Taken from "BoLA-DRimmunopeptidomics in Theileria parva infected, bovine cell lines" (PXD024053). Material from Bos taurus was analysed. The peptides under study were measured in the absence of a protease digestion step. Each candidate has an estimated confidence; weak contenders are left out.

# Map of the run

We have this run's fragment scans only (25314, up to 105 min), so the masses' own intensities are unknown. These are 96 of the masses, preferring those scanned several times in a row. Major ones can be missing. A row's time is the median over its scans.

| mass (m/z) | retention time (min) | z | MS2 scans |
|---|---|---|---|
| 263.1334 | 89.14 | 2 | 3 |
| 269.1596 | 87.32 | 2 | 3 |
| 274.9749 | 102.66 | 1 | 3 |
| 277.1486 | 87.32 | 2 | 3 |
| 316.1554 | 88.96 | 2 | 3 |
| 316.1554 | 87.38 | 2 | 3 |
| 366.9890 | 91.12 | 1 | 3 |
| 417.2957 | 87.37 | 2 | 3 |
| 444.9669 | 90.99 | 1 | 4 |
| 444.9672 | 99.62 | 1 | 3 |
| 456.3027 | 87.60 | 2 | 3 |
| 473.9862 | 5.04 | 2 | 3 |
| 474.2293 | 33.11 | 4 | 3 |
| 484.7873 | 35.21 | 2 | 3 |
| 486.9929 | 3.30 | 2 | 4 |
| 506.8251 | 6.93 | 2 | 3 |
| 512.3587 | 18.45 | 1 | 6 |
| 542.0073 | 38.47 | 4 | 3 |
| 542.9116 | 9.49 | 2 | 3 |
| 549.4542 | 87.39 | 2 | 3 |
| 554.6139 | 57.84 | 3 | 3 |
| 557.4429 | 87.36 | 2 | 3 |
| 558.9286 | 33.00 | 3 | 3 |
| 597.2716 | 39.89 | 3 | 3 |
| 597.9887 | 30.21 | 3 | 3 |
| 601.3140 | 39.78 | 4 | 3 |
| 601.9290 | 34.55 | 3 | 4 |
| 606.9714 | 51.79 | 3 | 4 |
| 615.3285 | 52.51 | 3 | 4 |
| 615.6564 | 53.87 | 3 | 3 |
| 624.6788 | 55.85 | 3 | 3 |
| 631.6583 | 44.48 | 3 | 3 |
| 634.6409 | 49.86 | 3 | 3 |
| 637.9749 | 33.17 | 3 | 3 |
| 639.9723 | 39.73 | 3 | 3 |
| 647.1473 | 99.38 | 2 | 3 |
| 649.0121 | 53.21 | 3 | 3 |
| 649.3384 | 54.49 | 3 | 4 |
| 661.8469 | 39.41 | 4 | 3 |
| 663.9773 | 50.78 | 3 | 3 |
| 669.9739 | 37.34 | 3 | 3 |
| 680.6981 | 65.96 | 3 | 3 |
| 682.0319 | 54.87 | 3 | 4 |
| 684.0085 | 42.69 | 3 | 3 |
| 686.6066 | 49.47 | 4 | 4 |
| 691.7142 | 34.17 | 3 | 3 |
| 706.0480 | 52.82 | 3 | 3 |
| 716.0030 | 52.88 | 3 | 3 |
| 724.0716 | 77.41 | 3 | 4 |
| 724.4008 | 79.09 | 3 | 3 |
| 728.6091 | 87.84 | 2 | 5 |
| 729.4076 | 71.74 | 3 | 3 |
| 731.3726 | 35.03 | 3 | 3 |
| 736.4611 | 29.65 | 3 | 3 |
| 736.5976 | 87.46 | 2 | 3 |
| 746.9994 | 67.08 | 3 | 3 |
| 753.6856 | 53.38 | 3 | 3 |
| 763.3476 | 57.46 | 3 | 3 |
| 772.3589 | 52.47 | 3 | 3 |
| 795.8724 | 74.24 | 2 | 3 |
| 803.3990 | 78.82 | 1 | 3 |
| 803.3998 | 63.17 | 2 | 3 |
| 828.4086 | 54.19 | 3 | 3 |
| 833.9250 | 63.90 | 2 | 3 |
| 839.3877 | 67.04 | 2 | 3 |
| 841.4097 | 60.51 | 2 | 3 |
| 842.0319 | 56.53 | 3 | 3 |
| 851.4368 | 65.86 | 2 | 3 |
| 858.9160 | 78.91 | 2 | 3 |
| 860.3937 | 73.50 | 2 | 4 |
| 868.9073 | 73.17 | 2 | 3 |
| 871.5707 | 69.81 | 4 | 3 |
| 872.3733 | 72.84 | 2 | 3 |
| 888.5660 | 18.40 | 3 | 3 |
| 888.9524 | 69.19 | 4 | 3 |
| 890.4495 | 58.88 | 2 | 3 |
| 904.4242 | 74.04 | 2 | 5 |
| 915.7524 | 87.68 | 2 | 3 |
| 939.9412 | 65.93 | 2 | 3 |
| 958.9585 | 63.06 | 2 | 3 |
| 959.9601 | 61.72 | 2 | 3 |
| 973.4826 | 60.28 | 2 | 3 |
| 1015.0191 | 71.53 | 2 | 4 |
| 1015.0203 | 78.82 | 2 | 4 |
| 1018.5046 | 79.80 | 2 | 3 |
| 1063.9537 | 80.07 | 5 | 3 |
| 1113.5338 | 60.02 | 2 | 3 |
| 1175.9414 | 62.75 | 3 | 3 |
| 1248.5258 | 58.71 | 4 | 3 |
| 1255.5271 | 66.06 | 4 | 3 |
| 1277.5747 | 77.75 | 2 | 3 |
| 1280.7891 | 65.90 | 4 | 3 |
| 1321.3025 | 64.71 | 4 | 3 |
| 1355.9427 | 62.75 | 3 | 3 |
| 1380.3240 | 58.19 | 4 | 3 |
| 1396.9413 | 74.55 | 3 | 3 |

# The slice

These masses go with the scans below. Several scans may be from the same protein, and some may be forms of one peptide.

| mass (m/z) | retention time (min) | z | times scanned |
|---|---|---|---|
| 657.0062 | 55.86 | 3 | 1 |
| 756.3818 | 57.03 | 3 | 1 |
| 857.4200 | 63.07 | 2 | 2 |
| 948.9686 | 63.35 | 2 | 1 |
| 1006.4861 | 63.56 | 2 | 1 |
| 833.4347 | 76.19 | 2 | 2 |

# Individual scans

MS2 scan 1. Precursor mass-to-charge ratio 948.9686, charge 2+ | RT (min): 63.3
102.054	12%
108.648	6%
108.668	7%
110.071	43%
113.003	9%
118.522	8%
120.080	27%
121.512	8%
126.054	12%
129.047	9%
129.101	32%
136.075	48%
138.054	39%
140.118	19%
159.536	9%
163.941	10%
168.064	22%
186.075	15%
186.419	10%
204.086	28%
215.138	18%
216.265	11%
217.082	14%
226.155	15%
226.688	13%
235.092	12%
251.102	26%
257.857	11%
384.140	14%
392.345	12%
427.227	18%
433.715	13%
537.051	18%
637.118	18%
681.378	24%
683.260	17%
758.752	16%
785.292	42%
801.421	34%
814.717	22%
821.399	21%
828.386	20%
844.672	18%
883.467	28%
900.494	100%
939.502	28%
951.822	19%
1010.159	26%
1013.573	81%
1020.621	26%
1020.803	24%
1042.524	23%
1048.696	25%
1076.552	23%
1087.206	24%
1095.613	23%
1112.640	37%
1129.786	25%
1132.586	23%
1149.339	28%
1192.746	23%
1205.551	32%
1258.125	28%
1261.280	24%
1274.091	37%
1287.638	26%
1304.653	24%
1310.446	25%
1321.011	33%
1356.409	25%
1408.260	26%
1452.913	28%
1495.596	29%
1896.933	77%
Potential peptides: {"SPNKNFLVIVTDGQSYD": "highly likely, 90%"}
Source protein: Cochlin (COCH, Q5EA64)
Ion assignments: 384.14 is y3 | 785.29 is y7 | 427.23 is b4 | 801.42 is b7 | 900.49 is b8 | 1013.57 is b9 | 1112.64 is b10 | 883.47 is b8-NH3 | 1095.61 is b10-NH3 | 1896.93 is parent | 120.08 is immonium F | 136.08 is immonium Y

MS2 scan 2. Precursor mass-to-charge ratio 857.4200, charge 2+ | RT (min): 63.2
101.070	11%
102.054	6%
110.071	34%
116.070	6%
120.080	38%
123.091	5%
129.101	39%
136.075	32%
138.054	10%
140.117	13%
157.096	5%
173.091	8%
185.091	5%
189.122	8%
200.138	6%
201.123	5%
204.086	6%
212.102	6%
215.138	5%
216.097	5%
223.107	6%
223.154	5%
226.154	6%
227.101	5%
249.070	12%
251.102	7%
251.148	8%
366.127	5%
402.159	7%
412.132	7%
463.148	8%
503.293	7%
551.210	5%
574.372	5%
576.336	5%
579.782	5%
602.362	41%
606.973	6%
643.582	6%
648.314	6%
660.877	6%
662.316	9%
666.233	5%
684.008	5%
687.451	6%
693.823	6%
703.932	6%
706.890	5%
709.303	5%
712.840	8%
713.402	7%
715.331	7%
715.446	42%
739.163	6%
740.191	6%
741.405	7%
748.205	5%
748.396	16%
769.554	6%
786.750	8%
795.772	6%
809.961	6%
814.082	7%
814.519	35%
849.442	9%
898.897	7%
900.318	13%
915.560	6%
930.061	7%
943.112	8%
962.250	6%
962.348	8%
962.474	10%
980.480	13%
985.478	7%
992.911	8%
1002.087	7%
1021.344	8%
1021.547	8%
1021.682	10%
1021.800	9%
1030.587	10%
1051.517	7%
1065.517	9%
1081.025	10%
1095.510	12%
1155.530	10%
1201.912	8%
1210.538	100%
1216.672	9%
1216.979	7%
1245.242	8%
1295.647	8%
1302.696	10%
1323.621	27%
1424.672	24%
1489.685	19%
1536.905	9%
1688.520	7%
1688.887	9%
Potential peptides: {"KNFLVIVTDGQSYDD": "almost certain, 99%"}
Source protein: Cochlin (COCH, Q5EA64)
Ion assignments: 249.07 is y2 | 412.13 is y3 | 900.32 is y8 | 503.29 is b4 | 602.36 is b5 | 715.45 is b6 | 814.52 is b7 | 915.56 is b8 | 1030.59 is b9 | 1302.70 is b12 | 666.23 is y6-H2O | 687.45 is a6 | 366.13 is SYD internal | 402.16 is TDGQ internal | 101.07 is immonium Q | 120.08 is immonium F | 136.08 is immonium Y

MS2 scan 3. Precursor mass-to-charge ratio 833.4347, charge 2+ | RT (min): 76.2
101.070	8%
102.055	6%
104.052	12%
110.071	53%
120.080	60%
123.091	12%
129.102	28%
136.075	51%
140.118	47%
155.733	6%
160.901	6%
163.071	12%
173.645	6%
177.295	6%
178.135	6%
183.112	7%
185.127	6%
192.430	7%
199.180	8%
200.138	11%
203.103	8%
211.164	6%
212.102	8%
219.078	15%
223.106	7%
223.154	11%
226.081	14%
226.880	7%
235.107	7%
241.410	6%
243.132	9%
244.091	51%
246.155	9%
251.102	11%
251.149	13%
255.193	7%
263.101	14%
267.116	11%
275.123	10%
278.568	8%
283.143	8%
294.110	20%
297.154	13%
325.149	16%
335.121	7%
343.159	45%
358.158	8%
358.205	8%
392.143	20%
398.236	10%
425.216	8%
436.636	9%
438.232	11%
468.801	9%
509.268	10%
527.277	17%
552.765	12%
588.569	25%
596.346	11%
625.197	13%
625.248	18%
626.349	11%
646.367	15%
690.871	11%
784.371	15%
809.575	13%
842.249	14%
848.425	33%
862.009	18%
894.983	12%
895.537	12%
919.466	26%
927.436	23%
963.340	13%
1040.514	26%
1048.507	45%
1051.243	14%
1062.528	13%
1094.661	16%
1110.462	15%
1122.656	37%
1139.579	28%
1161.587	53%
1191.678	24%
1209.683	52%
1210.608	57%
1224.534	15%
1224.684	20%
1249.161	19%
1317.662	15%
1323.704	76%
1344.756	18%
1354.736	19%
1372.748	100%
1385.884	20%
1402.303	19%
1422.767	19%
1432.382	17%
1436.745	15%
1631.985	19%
Potential peptides: {"ENVLAVIRNISYMSG": "almost certain, 99%"}
Source protein: Cochlin (COCH, Q5EA64)
Ion assignments: 163.07 is y2 | 294.11 is y3 | 927.44 is y8 | 1040.51 is y9 | 1139.58 is y10 | 1210.61 is y11 | 1323.70 is y12 | 1422.77 is y13 | 244.09 is b2 | 343.16 is b3 | 527.28 is b5 | 626.35 is b6 | 895.54 is b8 | 1122.66 is b10 | 1209.68 is b11 | 1372.75 is b12 | 226.08 is b2-H2O | 325.15 is b3-H2O | 438.23 is b4-H2O | 509.27 is b5-H2O | 1191.68 is b11-H2O | 596.35 is b11-H2O²⁺ | 1354.74 is b12-H2O | 102.06 is a1 | 1094.66 is a10 | 1344.76 is a12 | 185.13 is LA internal | 219.08 is MS internal | 223.11 is SY-CO internal | 251.10 is SY internal | 398.24 is NVLA internal | 104.05 is immonium M | 136.08 is immonium Y

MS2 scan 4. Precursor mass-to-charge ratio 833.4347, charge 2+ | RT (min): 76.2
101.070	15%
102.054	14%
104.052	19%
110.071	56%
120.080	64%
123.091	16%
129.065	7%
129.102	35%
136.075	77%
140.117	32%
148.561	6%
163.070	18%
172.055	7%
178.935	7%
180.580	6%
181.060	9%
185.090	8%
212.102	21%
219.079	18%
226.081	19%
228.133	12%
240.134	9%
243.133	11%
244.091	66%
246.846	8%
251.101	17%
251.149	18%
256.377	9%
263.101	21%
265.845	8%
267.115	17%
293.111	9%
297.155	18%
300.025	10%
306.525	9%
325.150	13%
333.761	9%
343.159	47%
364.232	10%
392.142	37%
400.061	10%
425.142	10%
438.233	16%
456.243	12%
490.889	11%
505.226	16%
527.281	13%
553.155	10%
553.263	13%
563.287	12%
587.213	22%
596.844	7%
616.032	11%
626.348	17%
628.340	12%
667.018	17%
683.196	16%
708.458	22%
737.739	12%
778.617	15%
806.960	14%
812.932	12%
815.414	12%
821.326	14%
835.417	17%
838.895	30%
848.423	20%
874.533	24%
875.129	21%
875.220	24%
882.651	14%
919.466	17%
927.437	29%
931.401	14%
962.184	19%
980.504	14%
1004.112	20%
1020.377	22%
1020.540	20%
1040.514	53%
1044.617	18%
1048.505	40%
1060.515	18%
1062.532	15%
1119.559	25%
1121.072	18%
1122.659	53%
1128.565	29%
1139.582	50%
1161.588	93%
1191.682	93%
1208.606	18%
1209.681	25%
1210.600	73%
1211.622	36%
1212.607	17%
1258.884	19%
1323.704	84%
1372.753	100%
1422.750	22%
Same precursor as scan 3 and at about the same time. Shared peaks include scan 3's b10, b11, b12, y2, y8, y9, y10 and y12.
Potential peptides: {"ENVLAVIRNISYMSG": "almost certain, 99%"}
Source protein: Cochlin (COCH, Q5EA64)
Ion assignments: 163.07 is y2 | 927.44 is y8 | 1040.51 is y9 | 1139.58 is y10 | 1323.70 is y12 | 244.09 is b2 | 343.16 is b3 | 456.24 is b4 | 527.28 is b5 | 626.35 is b6 | 1122.66 is b10 | 1209.68 is b11 | 1372.75 is b12 | 226.08 is b2-H2O | 325.15 is b3-H2O | 438.23 is b4-H2O | 1191.68 is b11-H2O | 102.05 is a1 | 104.05 is immonium M | 136.08 is immonium Y

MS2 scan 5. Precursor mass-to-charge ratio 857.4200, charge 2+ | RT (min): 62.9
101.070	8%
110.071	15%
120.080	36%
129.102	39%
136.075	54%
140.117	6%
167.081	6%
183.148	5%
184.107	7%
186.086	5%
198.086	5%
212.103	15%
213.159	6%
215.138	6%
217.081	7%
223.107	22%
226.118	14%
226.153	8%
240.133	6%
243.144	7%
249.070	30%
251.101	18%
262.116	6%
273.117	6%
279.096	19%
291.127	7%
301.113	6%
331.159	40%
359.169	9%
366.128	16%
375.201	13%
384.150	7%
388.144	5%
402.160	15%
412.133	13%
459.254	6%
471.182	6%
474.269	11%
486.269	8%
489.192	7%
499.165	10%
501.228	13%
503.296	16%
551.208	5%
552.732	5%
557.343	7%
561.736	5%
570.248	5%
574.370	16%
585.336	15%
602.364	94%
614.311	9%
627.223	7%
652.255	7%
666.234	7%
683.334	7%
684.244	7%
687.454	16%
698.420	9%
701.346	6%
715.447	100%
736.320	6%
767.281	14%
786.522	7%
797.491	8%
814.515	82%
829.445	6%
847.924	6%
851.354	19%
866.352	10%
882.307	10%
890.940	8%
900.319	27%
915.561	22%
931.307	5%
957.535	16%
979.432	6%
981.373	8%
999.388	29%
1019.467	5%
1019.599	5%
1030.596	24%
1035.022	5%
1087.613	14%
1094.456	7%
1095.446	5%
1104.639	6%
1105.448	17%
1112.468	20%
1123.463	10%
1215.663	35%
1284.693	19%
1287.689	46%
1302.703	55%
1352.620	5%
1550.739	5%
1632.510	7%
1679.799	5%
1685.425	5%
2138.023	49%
The same precursor as scan 2 and at about the same time. Recurring here: that scan's b6, b7, b8, b9, b12, y2, y3 and y8.
Potential peptides: {"KNFLVIVTDGQSYDD": "almost certain, 99%"}
Source protein: Cochlin (COCH, Q5EA64)
Ion assignments: 249.07 is y2 | 412.13 is y3 | 499.17 is y4 | 627.22 is y5 | 684.24 is y6 | 900.32 is y8 | 999.39 is y9 | 1112.47 is y10 | 243.14 is b2 | 503.30 is b4 | 602.36 is b5 | 715.45 is b6 | 814.52 is b7 | 915.56 is b8 | 1030.60 is b9 | 1087.61 is b10 | 1215.66 is b11 | 1302.70 is b12 | 666.23 is y6-H2O | 882.31 is y8-H2O | 981.37 is y9-H2O | 1094.46 is y10-H2O | 1095.45 is y10-NH3 | 226.12 is b2-NH3 | 486.27 is b4-NH3 | 585.34 is b5-NH3 | 698.42 is b6-NH3 | 797.49 is b7-NH3 | 1284.69 is b12-H2O | 574.37 is a5 | 687.45 is a6 | 786.52 is a7 | 186.09 is GQ internal | 213.16 is LV internal | 217.08 is TD internal | 223.11 is SY-CO internal | 251.10 is SY internal | 262.12 is NF internal | 273.12 is GQS internal | 279.10 is YD internal | 301.11 is DGQ internal | 366.13 is SYD internal | 375.20 is NFL internal | 388.14 is DGQS internal | 402.16 is TDGQ internal | 474.27 is NFLV internal | 101.07 is immonium Q | 120.08 is immonium F | 136.08 is immonium Y

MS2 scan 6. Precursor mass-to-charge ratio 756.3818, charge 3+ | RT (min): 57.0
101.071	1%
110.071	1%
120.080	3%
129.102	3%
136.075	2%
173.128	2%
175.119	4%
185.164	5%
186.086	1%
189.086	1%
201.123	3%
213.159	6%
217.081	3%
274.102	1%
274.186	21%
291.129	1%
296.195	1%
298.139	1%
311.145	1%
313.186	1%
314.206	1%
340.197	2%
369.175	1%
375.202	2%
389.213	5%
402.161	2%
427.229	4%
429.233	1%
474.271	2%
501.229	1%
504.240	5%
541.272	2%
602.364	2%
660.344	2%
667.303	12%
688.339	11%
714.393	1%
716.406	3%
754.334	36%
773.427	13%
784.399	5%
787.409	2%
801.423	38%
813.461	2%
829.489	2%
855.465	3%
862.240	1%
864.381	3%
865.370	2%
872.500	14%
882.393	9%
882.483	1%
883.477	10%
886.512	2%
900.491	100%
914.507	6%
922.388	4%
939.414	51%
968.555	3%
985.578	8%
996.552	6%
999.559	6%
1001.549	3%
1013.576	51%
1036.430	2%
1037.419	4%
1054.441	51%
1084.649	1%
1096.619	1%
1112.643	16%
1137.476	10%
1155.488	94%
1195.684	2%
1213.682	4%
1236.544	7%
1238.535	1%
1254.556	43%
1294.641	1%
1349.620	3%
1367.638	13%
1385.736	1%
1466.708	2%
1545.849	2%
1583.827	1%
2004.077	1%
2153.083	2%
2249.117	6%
Relative to scan 1, this peptide measures about 370.20 Da heavier. Shared peaks include that scan's b4, b7, b8, b9 and b10. Shifted by that mass: that scan's y3 to 754.33 (y6 here), y7 to 1155.49 (y10 here).
Potential peptides: {"SPNKNFLVIVTDGQSYDDVR": "almost certain, 99%"}
Source protein: Cochlin (COCH, Q5EA64)
Ion assignments: 175.12 is y1 | 274.19 is y2 | 389.21 is y3 | 504.24 is y4 | 667.30 is y5 | 754.33 is y6 | 882.39 is y7 | 939.41 is y8 | 1054.44 is y9 | 1155.49 is y10 | 1254.56 is y11 | 1367.64 is y12 | 1466.71 is y13 | 427.23 is b4 | 541.27 is b5 | 688.34 is b6 | 801.42 is b7 | 900.49 is b8 | 1013.58 is b9 | 1112.64 is b10 | 1213.68 is b11 | 1385.74 is b13 | 864.38 is y7-H2O | 865.37 is y7-NH3 | 922.39 is y8-NH3 | 1036.43 is y9-H2O | 1037.42 is y9-NH3 | 1137.48 is y10-H2O | 1236.54 is y11-H2O | 1349.62 is y12-H2O | 784.40 is b7-NH3 | 882.48 is b8-H2O | 996.55 is b9-NH3 | 1195.68 is b11-H2O | 660.34 is a6 | 773.43 is a7 | 872.50 is a8 | 985.58 is a9 | 1084.65 is a10 | 173.13 is VT-CO internal | 185.16 is LV-CO internal | 186.09 is GQ internal | 189.09 is TD-CO internal | 201.12 is VT internal | 213.16 is LV internal | 217.08 is TD internal | 274.10 is TDG internal | 296.20 is IVT-H2O internal | 314.21 is IVT internal | 340.20 is PNK internal | 375.20 is NFL internal | 402.16 is TDGQ internal | 429.23 is IVTD internal | 474.27 is NFLV internal | 714.39 is PNKNFL internal | 101.07 is immonium Q | 120.08 is immonium F | 136.08 is immonium Y

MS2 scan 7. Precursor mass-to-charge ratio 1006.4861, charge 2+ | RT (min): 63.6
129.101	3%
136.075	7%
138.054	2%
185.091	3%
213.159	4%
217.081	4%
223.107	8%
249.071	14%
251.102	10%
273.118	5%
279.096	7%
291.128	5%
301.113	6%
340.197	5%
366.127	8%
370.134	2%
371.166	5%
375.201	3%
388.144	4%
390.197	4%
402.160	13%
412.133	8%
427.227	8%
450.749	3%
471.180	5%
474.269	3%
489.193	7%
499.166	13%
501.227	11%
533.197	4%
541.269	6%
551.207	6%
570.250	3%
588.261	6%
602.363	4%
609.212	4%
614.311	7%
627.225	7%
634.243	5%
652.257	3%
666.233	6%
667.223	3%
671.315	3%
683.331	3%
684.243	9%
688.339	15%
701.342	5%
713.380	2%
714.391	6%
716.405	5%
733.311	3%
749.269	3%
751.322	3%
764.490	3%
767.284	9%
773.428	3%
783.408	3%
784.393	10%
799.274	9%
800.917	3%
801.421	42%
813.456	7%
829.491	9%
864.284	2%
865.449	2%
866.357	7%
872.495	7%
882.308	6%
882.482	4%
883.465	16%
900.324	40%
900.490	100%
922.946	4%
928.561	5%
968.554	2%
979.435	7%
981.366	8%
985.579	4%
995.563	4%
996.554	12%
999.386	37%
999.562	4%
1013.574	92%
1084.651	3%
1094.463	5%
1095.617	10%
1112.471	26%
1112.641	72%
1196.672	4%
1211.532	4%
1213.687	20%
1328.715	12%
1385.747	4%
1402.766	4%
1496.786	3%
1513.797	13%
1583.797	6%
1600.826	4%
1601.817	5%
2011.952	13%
Relative to scan 1, this peptide measures about 115.03 Da heavier. Recurring here: that scan's b4, b7, b8, b9 and b10. Moved by the same mass: that scan's y3 to 499.17 (y4 here), y7 to 900.32 (y8 here).
Potential peptides: {"SPNKNFLVIVTDGQSYDD": "almost certain, 99%"}
Source protein: Cochlin (COCH, Q5EA64)
Ion assignments: 249.07 is y2 | 412.13 is y3 | 499.17 is y4 | 627.23 is y5 | 684.24 is y6 | 799.27 is y7 | 900.32 is y8 | 999.39 is y9 | 1112.47 is y10 | 1211.53 is y11 | 185.09 is b2 | 427.23 is b4 | 541.27 is b5 | 688.34 is b6 | 801.42 is b7 | 900.49 is b8 | 1013.57 is b9 | 1112.64 is b10 | 1213.69 is b11 | 1328.72 is b12 | 1385.75 is b13 | 1513.80 is b14 | 1600.83 is b15 | 800.92 is b15²⁺ | 609.21 is y5-H2O | 666.23 is y6-H2O | 667.22 is y6-NH3 | 882.31 is y8-H2O | 981.37 is y9-H2O | 1094.46 is y10-H2O | 671.32 is b6-NH3 | 783.41 is b7-H2O | 784.39 is b7-NH3 | 882.48 is b8-H2O | 883.47 is b8-NH3 | 995.56 is b9-H2O | 996.55 is b9-NH3 | 1095.62 is b10-NH3 | 1196.67 is b11-NH3 | 1583.80 is b15-NH3 | 773.43 is a7 | 872.50 is a8 | 985.58 is a9 | 1084.65 is a10 | 2011.95 is parent | 213.16 is LV internal | 217.08 is TD internal | 223.11 is SY-CO internal | 251.10 is SY internal | 273.12 is GQS internal | 279.10 is YD internal | 301.11 is DGQ internal | 340.20 is PNK internal | 366.13 is SYD internal | 375.20 is NFL internal | 388.14 is DGQS internal | 402.16 is TDGQ internal | 474.27 is NFLV internal | 714.39 is PNKNFL internal | 136.08 is immonium Y | 1601.82 is b15+i

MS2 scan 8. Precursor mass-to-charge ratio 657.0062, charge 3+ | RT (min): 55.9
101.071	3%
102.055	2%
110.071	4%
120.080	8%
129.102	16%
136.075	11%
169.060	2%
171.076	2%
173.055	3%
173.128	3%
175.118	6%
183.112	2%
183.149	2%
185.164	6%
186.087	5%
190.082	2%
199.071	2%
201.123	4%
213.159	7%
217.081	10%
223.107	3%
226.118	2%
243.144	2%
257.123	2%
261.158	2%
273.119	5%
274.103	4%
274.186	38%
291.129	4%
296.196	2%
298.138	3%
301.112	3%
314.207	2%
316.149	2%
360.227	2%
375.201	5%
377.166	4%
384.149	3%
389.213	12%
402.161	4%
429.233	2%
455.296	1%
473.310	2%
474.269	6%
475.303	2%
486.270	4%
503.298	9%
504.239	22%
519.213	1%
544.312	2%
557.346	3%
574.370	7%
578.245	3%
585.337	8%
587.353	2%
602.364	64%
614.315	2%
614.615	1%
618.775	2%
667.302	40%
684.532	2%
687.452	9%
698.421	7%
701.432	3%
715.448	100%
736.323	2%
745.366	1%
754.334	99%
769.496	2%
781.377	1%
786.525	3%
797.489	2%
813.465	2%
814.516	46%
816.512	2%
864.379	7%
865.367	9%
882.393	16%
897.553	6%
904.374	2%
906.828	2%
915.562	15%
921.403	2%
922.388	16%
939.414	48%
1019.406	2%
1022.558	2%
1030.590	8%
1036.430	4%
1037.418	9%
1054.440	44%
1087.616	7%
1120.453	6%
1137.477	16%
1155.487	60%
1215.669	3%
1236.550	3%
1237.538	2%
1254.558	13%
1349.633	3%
Relative to scan 2, this peptide measures about 255.17 Da heavier. The peaks in common include scan 2's b4, b5, b6, b7, b8 and b9. Moved by the same mass: scan 2's y2 to 504.24 (y4 here), y3 to 667.30 (y5 here), y8 to 1155.49 (y10 here).
Potential peptides: {"KNFLVIVTDGQSYDDVR": "almost certain, 99%"}
Source protein: Cochlin (COCH, Q5EA64)
Ion assignments: 175.12 is y1 | 274.19 is y2 | 389.21 is y3 | 504.24 is y4 | 667.30 is y5 | 754.33 is y6 | 882.39 is y7 | 939.41 is y8 | 1054.44 is y9 | 1155.49 is y10 | 578.25 is y10²⁺ | 1254.56 is y11 | 243.14 is b2 | 503.30 is b4 | 602.36 is b5 | 715.45 is b6 | 814.52 is b7 | 915.56 is b8 | 1030.59 is b9 | 1087.62 is b10 | 544.31 is b10²⁺ | 1215.67 is b11 | 736.32 is y6-H2O | 864.38 is y7-H2O | 865.37 is y7-NH3 | 921.40 is y8-H2O | 922.39 is y8-NH3 | 1036.43 is y9-H2O | 1037.42 is y9-NH3 | 519.21 is y9-NH3²⁺ | 1137.48 is y10-H2O | 1236.55 is y11-H2O | 1237.54 is y11-NH3 | 618.78 is y11-H2O²⁺ | 1349.63 is y12-H2O | 226.12 is b2-NH3 | 486.27 is b4-NH3 | 585.34 is b5-NH3 | 698.42 is b6-NH3 | 797.49 is b7-NH3 | 897.55 is b8-H2O | 475.30 is a4 | 574.37 is a5 | 687.45 is a6 | 786.53 is a7 | 173.06 is DG internal | 173.13 is VT-CO internal | 183.11 is VT-H2O internal | 185.16 is LV-CO internal | 186.09 is GQ internal | 199.07 is TD-H2O internal | 201.12 is VT internal | 213.16 is LV internal | 217.08 is TD internal | 261.16 is FL internal | 273.12 is GQS internal | 274.10 is TDG internal | 296.20 is IVT-H2O internal | 298.14 is VTD-H2O internal | 301.11 is DGQ internal | 314.21 is IVT internal | 316.15 is VTD internal | 360.23 is FLV internal | 375.20 is NFL internal | 402.16 is TDGQ internal | 429.23 is IVTD internal | 473.31 is FLVI internal | 474.27 is NFLV internal | 101.07 is immonium Q | 120.08 is immonium F | 136.08 is immonium Y

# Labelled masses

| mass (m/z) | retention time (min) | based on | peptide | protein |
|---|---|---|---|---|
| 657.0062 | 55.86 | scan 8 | KNFLVIVTDGQSYDDVR | COCH |
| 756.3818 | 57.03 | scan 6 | SPNKNFLVIVTDGQSYDDVR | COCH |
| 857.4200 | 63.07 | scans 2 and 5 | KNFLVIVTDGQSYDD | COCH |
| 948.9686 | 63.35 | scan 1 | SPNKNFLVIVTDGQSYD | COCH |
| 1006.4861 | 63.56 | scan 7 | SPNKNFLVIVTDGQSYDD | COCH |
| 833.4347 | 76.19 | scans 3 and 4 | ENVLAVIRNISYMSG | COCH |

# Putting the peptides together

- Scans 1, 2, 3, 4, 5, 6, 7 and 8: 6 peptides of Cochlin (COCH, Q5EA64). These scans cover residues 428-442 and 464-483 of its 550 residues.